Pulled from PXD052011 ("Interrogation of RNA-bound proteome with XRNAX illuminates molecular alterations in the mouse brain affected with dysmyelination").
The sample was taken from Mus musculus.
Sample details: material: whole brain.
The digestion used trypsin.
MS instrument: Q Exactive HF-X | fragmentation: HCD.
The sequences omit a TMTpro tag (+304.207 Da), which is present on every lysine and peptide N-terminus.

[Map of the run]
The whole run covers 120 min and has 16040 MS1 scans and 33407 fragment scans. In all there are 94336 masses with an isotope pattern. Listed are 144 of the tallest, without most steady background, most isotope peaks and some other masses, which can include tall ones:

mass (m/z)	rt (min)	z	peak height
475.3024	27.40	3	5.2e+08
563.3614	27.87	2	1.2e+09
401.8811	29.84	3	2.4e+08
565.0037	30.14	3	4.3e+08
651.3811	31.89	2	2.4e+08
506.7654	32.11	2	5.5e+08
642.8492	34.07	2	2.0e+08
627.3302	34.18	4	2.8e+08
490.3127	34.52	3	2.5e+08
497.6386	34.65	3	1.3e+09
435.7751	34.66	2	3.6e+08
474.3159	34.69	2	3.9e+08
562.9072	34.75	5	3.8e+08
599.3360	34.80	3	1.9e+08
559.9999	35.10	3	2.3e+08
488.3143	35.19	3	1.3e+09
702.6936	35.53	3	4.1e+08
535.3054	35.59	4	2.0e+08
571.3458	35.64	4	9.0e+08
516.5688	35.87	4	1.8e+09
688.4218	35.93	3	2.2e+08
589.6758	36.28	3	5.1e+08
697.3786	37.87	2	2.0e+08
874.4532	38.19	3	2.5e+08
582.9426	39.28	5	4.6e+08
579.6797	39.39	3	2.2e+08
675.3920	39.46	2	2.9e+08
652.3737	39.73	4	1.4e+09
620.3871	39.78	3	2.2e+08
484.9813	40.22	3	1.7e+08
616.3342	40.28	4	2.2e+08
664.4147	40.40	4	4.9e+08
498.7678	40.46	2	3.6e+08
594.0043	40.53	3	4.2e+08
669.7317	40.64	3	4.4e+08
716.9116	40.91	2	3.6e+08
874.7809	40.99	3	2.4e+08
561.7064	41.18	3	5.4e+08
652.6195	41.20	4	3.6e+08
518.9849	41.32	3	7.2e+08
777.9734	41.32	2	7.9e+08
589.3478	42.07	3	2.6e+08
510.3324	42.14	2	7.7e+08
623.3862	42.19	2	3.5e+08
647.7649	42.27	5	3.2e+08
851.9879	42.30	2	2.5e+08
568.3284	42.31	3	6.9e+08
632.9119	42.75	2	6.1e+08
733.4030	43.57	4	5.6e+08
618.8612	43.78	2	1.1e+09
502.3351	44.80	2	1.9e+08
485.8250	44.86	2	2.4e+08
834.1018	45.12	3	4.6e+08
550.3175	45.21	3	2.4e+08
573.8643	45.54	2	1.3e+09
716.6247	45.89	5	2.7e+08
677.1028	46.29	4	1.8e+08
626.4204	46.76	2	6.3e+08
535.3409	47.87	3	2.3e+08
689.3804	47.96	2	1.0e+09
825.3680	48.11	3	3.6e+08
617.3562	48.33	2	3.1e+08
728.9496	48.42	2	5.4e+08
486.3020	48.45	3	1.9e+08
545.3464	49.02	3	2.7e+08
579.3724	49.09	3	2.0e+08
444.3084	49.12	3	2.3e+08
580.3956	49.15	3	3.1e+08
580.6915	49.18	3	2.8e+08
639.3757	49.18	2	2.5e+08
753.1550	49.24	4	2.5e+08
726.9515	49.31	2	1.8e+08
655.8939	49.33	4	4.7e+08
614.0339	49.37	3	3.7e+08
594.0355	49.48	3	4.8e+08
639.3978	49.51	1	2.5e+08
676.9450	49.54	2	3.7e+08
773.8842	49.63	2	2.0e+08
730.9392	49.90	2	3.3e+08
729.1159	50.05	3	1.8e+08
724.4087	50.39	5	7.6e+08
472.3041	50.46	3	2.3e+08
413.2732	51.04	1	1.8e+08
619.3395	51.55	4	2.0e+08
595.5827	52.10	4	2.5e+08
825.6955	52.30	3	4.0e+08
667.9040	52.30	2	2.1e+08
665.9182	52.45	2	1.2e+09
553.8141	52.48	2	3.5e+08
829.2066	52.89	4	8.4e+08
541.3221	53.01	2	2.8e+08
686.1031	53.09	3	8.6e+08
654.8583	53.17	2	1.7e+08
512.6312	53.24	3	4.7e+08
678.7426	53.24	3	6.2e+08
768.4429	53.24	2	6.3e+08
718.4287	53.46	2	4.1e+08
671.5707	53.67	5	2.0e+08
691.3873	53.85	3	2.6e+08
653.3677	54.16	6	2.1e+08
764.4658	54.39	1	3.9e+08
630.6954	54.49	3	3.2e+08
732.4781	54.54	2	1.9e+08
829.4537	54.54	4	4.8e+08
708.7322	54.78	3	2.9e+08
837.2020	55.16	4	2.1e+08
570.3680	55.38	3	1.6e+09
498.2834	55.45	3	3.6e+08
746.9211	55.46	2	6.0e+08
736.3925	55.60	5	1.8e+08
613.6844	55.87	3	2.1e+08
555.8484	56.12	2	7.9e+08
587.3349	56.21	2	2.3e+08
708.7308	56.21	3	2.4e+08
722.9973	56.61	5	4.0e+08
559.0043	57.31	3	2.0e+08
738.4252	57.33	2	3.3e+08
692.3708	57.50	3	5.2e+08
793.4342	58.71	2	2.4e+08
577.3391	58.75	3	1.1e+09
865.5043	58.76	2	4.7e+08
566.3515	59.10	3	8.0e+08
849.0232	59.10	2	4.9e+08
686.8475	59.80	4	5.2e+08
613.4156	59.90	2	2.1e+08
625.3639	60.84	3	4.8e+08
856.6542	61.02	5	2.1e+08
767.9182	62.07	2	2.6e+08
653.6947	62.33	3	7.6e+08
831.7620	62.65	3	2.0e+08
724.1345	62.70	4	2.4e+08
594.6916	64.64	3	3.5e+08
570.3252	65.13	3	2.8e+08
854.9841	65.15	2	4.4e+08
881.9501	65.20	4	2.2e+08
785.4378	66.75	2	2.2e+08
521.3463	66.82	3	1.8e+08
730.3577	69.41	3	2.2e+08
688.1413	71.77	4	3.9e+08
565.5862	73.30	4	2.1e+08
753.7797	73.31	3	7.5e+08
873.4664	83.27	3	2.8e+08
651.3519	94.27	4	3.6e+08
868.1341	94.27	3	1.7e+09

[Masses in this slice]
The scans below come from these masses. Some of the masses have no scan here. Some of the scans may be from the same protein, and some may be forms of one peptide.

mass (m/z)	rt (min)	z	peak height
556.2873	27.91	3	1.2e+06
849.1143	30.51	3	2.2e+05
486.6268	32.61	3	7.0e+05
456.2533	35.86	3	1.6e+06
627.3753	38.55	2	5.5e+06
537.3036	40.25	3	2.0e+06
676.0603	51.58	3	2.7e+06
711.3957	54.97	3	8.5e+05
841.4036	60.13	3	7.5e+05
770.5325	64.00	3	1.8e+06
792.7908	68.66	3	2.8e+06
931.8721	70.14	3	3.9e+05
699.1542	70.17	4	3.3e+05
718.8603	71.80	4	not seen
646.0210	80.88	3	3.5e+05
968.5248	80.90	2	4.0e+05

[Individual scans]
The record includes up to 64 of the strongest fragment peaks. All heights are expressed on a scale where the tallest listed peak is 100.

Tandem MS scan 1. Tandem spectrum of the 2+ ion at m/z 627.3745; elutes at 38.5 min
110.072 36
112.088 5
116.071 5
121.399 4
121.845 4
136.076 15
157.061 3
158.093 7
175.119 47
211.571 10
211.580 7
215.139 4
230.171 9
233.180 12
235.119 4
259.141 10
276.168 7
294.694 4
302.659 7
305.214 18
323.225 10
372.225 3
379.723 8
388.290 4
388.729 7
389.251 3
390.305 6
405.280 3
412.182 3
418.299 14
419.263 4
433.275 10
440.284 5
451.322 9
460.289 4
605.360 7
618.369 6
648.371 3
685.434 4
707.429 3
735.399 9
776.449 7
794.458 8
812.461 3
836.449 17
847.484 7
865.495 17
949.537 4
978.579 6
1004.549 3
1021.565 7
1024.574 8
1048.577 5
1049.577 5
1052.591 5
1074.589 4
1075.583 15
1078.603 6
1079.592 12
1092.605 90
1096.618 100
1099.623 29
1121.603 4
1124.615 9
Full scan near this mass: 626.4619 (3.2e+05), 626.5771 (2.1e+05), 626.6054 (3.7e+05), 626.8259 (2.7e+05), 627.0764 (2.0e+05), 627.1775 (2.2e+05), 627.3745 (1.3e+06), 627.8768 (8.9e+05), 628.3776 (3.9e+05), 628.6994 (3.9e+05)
Top hit: LTSTSAITR
Probability correct: 0.99
From: Phosphofurin acidic cluster sorting protein 1 (Pacs1, Q8K212)
Marked peaks: 112.088 is immonium R-NH3, 158.093 is y1-NH3, 175.119 is y1, 259.141 is y2-NH3, 276.168 is y2, 305.214 is whole tag, 372.225 is y3-NH3, 389.251 is y3, 390.305 is a1, 418.299 is b1, 460.289 is y4, 618.369 is parent-H2O 2+, 648.371 is y6, 707.429 is b4, 735.399 is y7, 776.449 is b5-H2O, 794.458 is b5, 836.449 is y8, 847.484 is b6-H2O, 865.495 is b6, 978.579 is b7

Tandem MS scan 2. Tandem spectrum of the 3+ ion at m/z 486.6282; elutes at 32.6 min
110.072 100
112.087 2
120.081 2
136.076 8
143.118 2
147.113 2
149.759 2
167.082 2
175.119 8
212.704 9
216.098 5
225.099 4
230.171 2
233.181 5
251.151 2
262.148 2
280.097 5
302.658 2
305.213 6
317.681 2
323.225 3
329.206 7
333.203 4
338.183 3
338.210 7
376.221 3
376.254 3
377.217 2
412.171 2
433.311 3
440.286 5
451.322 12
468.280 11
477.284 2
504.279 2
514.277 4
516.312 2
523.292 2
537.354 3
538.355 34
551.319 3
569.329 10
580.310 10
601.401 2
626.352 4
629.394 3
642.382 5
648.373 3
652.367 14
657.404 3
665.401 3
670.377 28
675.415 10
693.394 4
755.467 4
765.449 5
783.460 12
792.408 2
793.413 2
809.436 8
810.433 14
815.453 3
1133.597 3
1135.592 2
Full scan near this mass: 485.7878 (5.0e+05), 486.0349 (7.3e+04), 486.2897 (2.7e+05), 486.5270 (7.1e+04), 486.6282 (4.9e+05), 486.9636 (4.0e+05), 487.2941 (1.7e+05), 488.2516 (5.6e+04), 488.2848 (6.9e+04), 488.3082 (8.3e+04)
Top hit: YTTLHSK
Probability correct: 0.90
From: Microtubule-actin cross-linking factor 1, isoforms 1/2/3/4 (Macf1, Q9QXZ0)
Marked peaks: 110.072 is immonium H, 136.076 is immonium Y, 225.099 is int. HS, 251.151 is int. LH, 305.213 is whole tag, 329.206 is y3-H2O 2+, 338.183 is int. LHS, 338.210 is y3 2+, 433.311 is y1-H2O, 440.286 is a1, 451.322 is y1, 468.280 is b1, 504.279 is b6 2+, 538.355 is y2, 551.319 is b2-H2O, 569.329 is b2, 642.382 is a3, 652.367 is b3-H2O, 657.404 is y3-H2O, 670.377 is b3, 675.415 is y3, 755.467 is a4, 765.449 is b4-H2O, 783.460 is b4

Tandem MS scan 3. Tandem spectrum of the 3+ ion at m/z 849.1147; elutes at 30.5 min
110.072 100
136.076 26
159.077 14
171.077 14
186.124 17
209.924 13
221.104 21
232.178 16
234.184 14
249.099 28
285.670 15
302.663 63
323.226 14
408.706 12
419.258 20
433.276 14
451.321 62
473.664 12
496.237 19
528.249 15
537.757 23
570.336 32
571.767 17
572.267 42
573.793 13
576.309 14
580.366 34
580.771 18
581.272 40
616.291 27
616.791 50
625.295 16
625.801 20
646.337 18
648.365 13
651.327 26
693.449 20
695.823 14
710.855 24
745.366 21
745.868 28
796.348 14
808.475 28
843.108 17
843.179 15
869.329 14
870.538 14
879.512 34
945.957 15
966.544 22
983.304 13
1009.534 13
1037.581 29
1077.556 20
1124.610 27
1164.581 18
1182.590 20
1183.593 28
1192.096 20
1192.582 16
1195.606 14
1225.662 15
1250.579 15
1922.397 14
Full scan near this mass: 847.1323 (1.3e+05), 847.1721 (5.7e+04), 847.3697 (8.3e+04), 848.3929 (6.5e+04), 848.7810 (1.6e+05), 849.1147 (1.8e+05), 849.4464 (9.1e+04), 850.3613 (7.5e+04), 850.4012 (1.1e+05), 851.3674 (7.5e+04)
Top hit: NTQGTTTSSHTSASADIEK at M+1
Probability correct: 0.99
From: Microtubule-actin cross-linking factor 1, isoforms 1/2/3/4 (Macf1, Q9QXZ0)
Marked peaks: 110.072 is immonium H, 419.258 is b1, 451.321 is y1, 580.366 is y2, 648.365 is b3, 651.327 is b10-H2O 2+, 693.449 is y3, 710.855 is b11 2+, 745.366 is b12-H2O 2+, 745.868 is b12-H2O 2+ M+1, 808.475 is y4, 879.512 is y5, 966.544 is y6, 1037.581 is y7, 1077.556 is b8-H2O, 1124.610 is y8, 1164.581 is b9-H2O, 1182.590 is b9, 1183.593 is b9 M+1, 1225.662 is y9

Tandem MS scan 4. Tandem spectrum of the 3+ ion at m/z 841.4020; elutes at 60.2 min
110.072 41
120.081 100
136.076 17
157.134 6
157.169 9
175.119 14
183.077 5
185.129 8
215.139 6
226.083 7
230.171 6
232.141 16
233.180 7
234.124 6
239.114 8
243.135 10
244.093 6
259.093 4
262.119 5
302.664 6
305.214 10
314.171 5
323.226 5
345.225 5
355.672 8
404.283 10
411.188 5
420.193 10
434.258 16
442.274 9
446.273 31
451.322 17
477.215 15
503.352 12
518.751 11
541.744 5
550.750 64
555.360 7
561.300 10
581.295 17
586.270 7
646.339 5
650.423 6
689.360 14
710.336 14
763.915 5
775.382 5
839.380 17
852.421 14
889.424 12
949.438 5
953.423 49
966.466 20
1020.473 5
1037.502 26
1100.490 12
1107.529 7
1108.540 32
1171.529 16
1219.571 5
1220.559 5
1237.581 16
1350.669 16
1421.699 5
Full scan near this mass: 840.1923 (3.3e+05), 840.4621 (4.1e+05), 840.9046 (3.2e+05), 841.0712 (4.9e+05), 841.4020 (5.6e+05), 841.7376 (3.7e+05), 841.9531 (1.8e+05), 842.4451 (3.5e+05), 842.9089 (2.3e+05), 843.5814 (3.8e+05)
Top hit: EM(ox)EENFALEAANYQDTIGR at M+1
Probability correct: 0.90
From: Vimentin (Vim, P20152)
Marked peaks: 120.081 is immonium F, 136.076 is immonium Y, 157.134 is int. AL-CO, 175.119 is y1, 185.129 is int. AL, 215.139 is int. TI, 226.083 is int. EN-H2O, 232.141 is y2, 234.124 is int. NF-CO, 243.135 is int. LE, 244.093 is int. EN, 259.093 is int. EE, 262.119 is int. NF, 305.214 is whole tag, 314.171 is int. ALE, 345.225 is y3, 434.258 is b1, 446.273 is y4, 561.300 is y5, 581.295 is b2, 646.339 is b3-CH4SO, 689.360 is y6, 710.336 is b3, 775.382 is b4-CH4SO, 839.380 is b4, 852.421 is y7, 889.424 is b5-CH4SO, 949.438 is y8-NH3, 953.423 is b5, 966.466 is y8, 1020.473 is y9-NH3, 1037.502 is y9, 1100.490 is b6, 1107.529 is b7-CH4SO, 1108.540 is y10, 1171.529 is b7, 1219.571 is y11-H2O, 1220.559 is y11-NH3, 1237.581 is y11, 1350.669 is y12, 1421.699 is y13

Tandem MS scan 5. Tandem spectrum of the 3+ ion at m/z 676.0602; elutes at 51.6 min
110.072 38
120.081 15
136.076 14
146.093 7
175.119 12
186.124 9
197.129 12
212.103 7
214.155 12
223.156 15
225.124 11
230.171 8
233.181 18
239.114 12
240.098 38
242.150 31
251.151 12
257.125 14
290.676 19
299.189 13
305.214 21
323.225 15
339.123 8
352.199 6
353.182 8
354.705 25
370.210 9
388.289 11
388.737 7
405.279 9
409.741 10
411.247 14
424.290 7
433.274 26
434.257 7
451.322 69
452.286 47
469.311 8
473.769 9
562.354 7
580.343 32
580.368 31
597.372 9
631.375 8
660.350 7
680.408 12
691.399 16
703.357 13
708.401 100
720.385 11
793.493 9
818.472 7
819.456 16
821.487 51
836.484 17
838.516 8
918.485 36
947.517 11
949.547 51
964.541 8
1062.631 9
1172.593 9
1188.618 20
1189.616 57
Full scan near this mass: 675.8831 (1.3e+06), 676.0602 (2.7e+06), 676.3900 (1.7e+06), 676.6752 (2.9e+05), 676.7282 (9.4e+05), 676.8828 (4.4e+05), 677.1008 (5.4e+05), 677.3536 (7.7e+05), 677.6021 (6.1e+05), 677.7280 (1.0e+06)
Top hit: FQQLQLQQQEK
Probability correct: 0.99
From: Microtubule-actin cross-linking factor 1, isoforms 1/2/3/4 (Macf1, Q9QXZ0)
Marked peaks: 120.081 is immonium F, 214.155 is int. QL-CO, 242.150 is int. QL, 257.125 is int. QQ, 305.214 is whole tag, 370.210 is int. QQL, 409.741 is y4-H2O 2+, 424.290 is a1, 451.322 is y1, 452.286 is b1, 473.769 is y5-H2O 2+, 562.354 is y2-H2O, 580.343 is b2, 580.368 is y2, 680.408 is a3, 691.399 is y3-NH3, 708.401 is b3, 793.493 is a4, 818.472 is y4-H2O, 819.456 is y4-NH3, 821.487 is b4, 836.484 is y4, 947.517 is y5-NH3, 949.547 is b5, 964.541 is y5, 1062.631 is b6

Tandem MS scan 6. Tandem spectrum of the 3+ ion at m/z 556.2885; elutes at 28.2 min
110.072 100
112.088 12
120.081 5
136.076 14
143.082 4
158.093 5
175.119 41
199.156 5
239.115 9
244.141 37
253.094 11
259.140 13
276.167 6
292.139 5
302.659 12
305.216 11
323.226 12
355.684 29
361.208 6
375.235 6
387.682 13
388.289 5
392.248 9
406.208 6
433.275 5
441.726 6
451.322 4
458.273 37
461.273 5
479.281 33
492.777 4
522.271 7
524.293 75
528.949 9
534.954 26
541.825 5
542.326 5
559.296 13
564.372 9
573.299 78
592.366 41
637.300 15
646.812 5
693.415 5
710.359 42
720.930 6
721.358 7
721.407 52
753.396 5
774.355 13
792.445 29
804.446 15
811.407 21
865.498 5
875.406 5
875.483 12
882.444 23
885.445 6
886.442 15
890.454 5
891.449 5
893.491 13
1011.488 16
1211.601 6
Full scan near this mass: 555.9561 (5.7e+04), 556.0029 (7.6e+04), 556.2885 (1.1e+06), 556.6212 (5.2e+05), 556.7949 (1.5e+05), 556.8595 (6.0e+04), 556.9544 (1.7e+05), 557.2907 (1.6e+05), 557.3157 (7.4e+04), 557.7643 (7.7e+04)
Top hit: SSLEATHDM(ox)VTR
Probability correct: 0.99
From: Microtubule-actin cross-linking factor 1, isoforms 1/2/3/4 (Macf1, Q9QXZ0)
Marked peaks: 110.072 is immonium H, 112.088 is immonium R-NH3, 158.093 is y1-NH3, 175.119 is y1, 239.115 is int. TH, 253.094 is int. HD, 259.140 is y2-NH3, 276.167 is y2, 305.216 is whole tag, 355.684 is y6-CH4SO 2+, 375.235 is y3, 387.682 is y6 2+, 392.248 is b1, 458.273 is y4-CH4SO, 461.273 is b2-H2O, 479.281 is b2, 522.271 is y4, 534.954 is parent-CH4SO 3+, 564.372 is a3, 573.299 is b8 2+, 592.366 is b3, 637.300 is y5, 646.812 is b9 2+, 693.415 is a4, 710.359 is y6-CH4SO, 721.407 is b4, 774.355 is y6, 792.445 is b5, 811.407 is y7-CH4SO, 865.498 is a6, 875.406 is y7, 875.483 is b6-H2O, 882.444 is y8-CH4SO, 893.491 is b6, 1011.488 is y9-CH4SO, 1211.601 is y11-CH4SO

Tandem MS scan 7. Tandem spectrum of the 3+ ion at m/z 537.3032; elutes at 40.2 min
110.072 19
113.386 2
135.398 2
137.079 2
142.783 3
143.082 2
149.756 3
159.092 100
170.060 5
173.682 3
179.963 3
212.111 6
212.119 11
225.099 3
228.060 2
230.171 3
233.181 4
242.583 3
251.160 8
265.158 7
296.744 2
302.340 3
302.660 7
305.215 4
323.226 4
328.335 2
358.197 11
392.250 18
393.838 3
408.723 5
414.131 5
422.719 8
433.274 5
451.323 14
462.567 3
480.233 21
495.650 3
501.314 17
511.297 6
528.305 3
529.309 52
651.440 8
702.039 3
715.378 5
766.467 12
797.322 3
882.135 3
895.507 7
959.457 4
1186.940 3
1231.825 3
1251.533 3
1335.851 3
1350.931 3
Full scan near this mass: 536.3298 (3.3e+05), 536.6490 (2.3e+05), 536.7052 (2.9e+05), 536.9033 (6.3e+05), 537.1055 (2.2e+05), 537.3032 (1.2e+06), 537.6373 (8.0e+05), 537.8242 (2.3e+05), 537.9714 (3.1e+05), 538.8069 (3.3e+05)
Top hit: SHWEDLSK
Probability correct: 0.99
From: Microtubule-actin cross-linking factor 1, isoforms 1/2/3/4 (Macf1, Q9QXZ0)
Marked peaks: 110.072 is immonium H, 159.092 is immonium W, 265.158 is b2 2+, 305.215 is whole tag, 358.197 is b3 2+, 392.250 is b1, 422.719 is b4 2+, 451.323 is y1, 480.233 is b5 2+, 501.314 is a2, 511.297 is b2-H2O, 529.309 is b2, 651.440 is y3, 766.467 is y4, 895.507 is y5, 959.457 is b5

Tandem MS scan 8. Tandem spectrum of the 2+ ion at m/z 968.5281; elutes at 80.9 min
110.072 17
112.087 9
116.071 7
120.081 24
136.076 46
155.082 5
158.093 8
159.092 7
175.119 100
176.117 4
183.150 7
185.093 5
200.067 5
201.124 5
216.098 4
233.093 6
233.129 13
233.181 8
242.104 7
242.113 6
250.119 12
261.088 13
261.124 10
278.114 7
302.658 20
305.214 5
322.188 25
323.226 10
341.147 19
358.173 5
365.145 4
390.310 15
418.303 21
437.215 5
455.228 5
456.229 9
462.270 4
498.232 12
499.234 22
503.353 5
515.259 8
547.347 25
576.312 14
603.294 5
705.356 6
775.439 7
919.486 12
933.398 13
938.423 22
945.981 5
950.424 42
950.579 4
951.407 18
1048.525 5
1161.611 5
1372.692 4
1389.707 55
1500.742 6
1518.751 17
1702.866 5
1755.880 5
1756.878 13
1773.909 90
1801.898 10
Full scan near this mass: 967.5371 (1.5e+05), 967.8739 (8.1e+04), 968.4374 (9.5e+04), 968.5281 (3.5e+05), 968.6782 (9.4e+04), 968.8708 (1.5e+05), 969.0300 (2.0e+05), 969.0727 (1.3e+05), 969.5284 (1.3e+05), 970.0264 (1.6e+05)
Top hit: IEPMLETLENLSSR
Probability correct: 0.99
From: Microtubule-actin cross-linking factor 1, isoforms 1/2/3/4 (Macf1, Q9QXZ0)
Marked peaks: 112.087 is immonium R-NH3, 158.093 is y1-NH3, 175.119 is y1, 305.214 is whole tag, 390.310 is a1, 418.303 is b1, 462.270 is y4, 547.347 is b2, 576.312 is y5, 705.356 is y6, 775.439 is b4, 919.486 is y8, 1048.525 is y9, 1161.611 is y10, 1372.692 is y12-NH3, 1389.707 is y12, 1500.742 is y13-H2O, 1518.751 is y13

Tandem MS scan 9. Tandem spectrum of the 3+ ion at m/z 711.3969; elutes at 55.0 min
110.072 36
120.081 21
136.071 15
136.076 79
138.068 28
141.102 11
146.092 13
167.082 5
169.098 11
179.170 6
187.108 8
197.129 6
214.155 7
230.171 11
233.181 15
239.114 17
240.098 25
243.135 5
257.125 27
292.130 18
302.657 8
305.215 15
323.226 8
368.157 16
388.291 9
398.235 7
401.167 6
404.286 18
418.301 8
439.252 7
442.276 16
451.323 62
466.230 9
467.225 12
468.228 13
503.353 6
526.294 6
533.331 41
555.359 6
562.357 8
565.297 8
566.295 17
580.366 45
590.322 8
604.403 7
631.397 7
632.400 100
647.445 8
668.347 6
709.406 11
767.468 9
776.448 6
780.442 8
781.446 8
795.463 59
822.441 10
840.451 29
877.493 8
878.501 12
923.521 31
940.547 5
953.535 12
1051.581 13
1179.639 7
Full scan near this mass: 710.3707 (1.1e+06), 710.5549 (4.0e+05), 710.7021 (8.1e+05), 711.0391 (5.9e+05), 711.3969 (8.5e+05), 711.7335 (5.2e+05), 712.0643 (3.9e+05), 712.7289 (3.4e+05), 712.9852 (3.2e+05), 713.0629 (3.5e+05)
Top hit: VEVYQQQIEMEK
Probability correct: 0.99
From: Microtubule-actin cross-linking factor 1, isoforms 1/2/3/4 (Macf1, Q9QXZ0)
Marked peaks: 136.076 is immonium Y, 243.135 is int. IE, 257.125 is int. QQ, 292.130 is int. YQ, 305.215 is whole tag, 404.286 is b1, 451.323 is y1, 533.331 is b2, 562.357 is y2-H2O, 580.366 is y2, 604.403 is a3, 632.400 is b3, 767.468 is a4, 795.463 is b4, 822.441 is y4-H2O, 840.451 is y4, 923.521 is b5, 953.535 is y5, 1051.581 is b6, 1179.639 is b7

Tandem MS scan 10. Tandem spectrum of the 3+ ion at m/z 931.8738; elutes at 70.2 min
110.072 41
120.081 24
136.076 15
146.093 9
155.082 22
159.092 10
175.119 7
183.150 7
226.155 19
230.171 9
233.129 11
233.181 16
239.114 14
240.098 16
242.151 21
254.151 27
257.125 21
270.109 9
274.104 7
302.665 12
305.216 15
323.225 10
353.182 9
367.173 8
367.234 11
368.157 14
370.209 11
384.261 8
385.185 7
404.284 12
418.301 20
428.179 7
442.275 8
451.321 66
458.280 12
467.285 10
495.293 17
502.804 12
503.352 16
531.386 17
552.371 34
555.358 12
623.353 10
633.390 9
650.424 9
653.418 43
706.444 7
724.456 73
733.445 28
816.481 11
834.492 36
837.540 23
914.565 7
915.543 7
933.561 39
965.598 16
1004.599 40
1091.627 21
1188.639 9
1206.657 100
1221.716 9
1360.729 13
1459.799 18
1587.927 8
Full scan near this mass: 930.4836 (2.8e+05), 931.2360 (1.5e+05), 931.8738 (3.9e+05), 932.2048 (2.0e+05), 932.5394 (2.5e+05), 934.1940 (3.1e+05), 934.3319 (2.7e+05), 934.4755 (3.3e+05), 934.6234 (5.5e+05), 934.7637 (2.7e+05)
Top hit: LLSDTVASDPGVLQQQLATTK
Probability correct: 0.99
From: Microtubule-actin cross-linking factor 1, isoforms 1/2/3/4 (Macf1, Q9QXZ0)
Marked peaks: 155.082 is int. PG, 242.151 is int. LQ, 254.151 is int. PGV, 257.125 is int. QQ, 270.109 is int. DPG, 274.104 is int. ASD, 305.216 is whole tag, 367.234 is int. PGVL, 370.209 is int. LQQ, 385.185 is int. QQQ, 418.301 is b1, 451.321 is y1, 495.293 is int. PGVLQ, 531.386 is b2, 552.371 is y2, 623.353 is int. PGVLQQ, 653.418 is y3, 706.444 is y4-H2O, 724.456 is y4, 733.445 is b4, 816.481 is b5-H2O, 834.492 is b5, 837.540 is y5, 915.543 is b6-H2O, 933.561 is b6, 965.598 is y6, 1004.599 is b7, 1091.627 is b8, 1206.657 is b9, 1221.716 is y8, 1360.729 is b11, 1459.799 is b12

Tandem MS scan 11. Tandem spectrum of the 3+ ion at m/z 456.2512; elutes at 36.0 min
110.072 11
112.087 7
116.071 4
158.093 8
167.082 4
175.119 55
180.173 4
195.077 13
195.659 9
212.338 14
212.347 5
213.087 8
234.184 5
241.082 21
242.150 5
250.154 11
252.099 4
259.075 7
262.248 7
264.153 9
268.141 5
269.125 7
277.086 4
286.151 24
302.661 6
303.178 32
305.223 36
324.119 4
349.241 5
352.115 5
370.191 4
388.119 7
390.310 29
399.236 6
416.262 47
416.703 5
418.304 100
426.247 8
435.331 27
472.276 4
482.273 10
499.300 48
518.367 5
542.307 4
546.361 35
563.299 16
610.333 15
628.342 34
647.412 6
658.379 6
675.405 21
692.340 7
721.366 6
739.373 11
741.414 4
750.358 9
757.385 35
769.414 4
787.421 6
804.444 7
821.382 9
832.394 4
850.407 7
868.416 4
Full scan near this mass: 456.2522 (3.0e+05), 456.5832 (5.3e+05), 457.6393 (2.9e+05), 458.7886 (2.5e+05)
Top hit: LQEEM(ox)LQR
Probability correct: 0.99
From: Vimentin (Vim, P20152)
Marked peaks: 112.087 is immonium R-NH3, 158.093 is y1-NH3, 175.119 is y1, 242.150 is int. LQ, 259.075 is int. EM(ox)-H2O, 277.086 is int. EM(ox), 286.151 is y2-NH3, 303.178 is y2, 399.236 is y3-NH3, 416.262 is y3, 418.304 is b1, 499.300 is y4-CH4SO, 518.367 is a2, 546.361 is b2, 563.299 is y4, 628.342 is y5-CH4SO, 647.412 is a3, 658.379 is b3-NH3, 675.405 is b3, 692.340 is y5, 757.385 is y6-CH4SO, 787.421 is b4-NH3, 804.444 is b4, 821.382 is y6

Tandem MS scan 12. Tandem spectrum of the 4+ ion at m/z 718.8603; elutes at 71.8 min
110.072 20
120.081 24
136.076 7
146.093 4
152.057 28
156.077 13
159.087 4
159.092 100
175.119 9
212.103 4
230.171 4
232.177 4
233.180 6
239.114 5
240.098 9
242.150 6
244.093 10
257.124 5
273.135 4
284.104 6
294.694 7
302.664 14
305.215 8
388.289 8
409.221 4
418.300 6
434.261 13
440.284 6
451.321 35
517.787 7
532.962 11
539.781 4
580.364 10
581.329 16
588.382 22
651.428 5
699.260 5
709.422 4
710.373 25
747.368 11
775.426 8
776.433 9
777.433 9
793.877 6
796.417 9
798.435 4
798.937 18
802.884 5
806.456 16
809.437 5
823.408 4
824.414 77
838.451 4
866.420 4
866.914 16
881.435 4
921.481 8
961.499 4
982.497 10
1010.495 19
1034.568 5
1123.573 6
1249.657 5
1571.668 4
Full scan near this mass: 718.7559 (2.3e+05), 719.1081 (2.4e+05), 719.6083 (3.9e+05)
Top hit: EFENWLQQSENELDSMHK
Probability correct: 0.99
From: Microtubule-actin cross-linking factor 1, isoforms 1/2/3/4 (Macf1, Q9QXZ0)
Marked peaks: 110.072 is immonium H, 120.081 is immonium F, 159.092 is immonium W, 242.150 is int. LQ, 244.093 is int. EN, 257.124 is int. QQ, 294.694 is y2 2+, 305.215 is whole tag, 434.261 is b1, 451.321 is y1, 517.787 is y6 2+, 581.329 is b2, 588.382 is y2, 710.373 is b3, 747.368 is y10 2+, 796.417 is a4, 802.884 is y11-NH3 2+, 806.456 is y4, 824.414 is b4, 866.420 is y12-H2O 2+, 866.914 is y12-NH3 2+, 921.481 is y5, 982.497 is a5, 1010.495 is b5, 1034.568 is y6, 1123.573 is b6

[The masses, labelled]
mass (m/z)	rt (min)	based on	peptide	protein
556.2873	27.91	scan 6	SSLEATHDM(ox)VTR	Macf1
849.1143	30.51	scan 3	NTQGTTTSSHTSASADIEK at M+1	Macf1
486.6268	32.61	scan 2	YTTLHSK	Macf1
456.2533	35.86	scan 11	LQEEM(ox)LQR	Vim
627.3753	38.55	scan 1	LTSTSAITR	Pacs1
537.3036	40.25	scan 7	SHWEDLSK	Macf1
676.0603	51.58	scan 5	FQQLQLQQQEK	Macf1
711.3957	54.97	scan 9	VEVYQQQIEMEK	Macf1
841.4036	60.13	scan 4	EM(ox)EENFALEAANYQDTIGR at M+1	Vim
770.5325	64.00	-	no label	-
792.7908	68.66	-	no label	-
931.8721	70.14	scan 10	LLSDTVASDPGVLQQQLATTK	Macf1
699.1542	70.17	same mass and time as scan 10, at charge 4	LLSDTVASDPGVLQQQLATTK	Macf1
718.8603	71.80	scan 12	EFENWLQQSENELDSMHK	Macf1
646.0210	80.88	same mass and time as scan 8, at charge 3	IEPMLETLENLSSR	Macf1
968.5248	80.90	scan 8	IEPMLETLENLSSR	Macf1

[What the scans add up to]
- Scans 2, 3, 5, 6, 7, 8, 9, 10 and 12: 9 peptides of Microtubule-actin cross-linking factor 1, isoforms 1/2/3/4 (Macf1, Q9QXZ0). These scans cover residues 1444-1462, 3855-3872, 3942-3948, 3987-4007, 4129-4140, 4164-4174, 4846-4853, 5856-5869 and 6117-6128 of its 7354 residues.
- Scans 4 and 11: 2 peptides of Vimentin (Vim, P20152). These scans cover residues 189-196 and 346-364 of its 466 residues.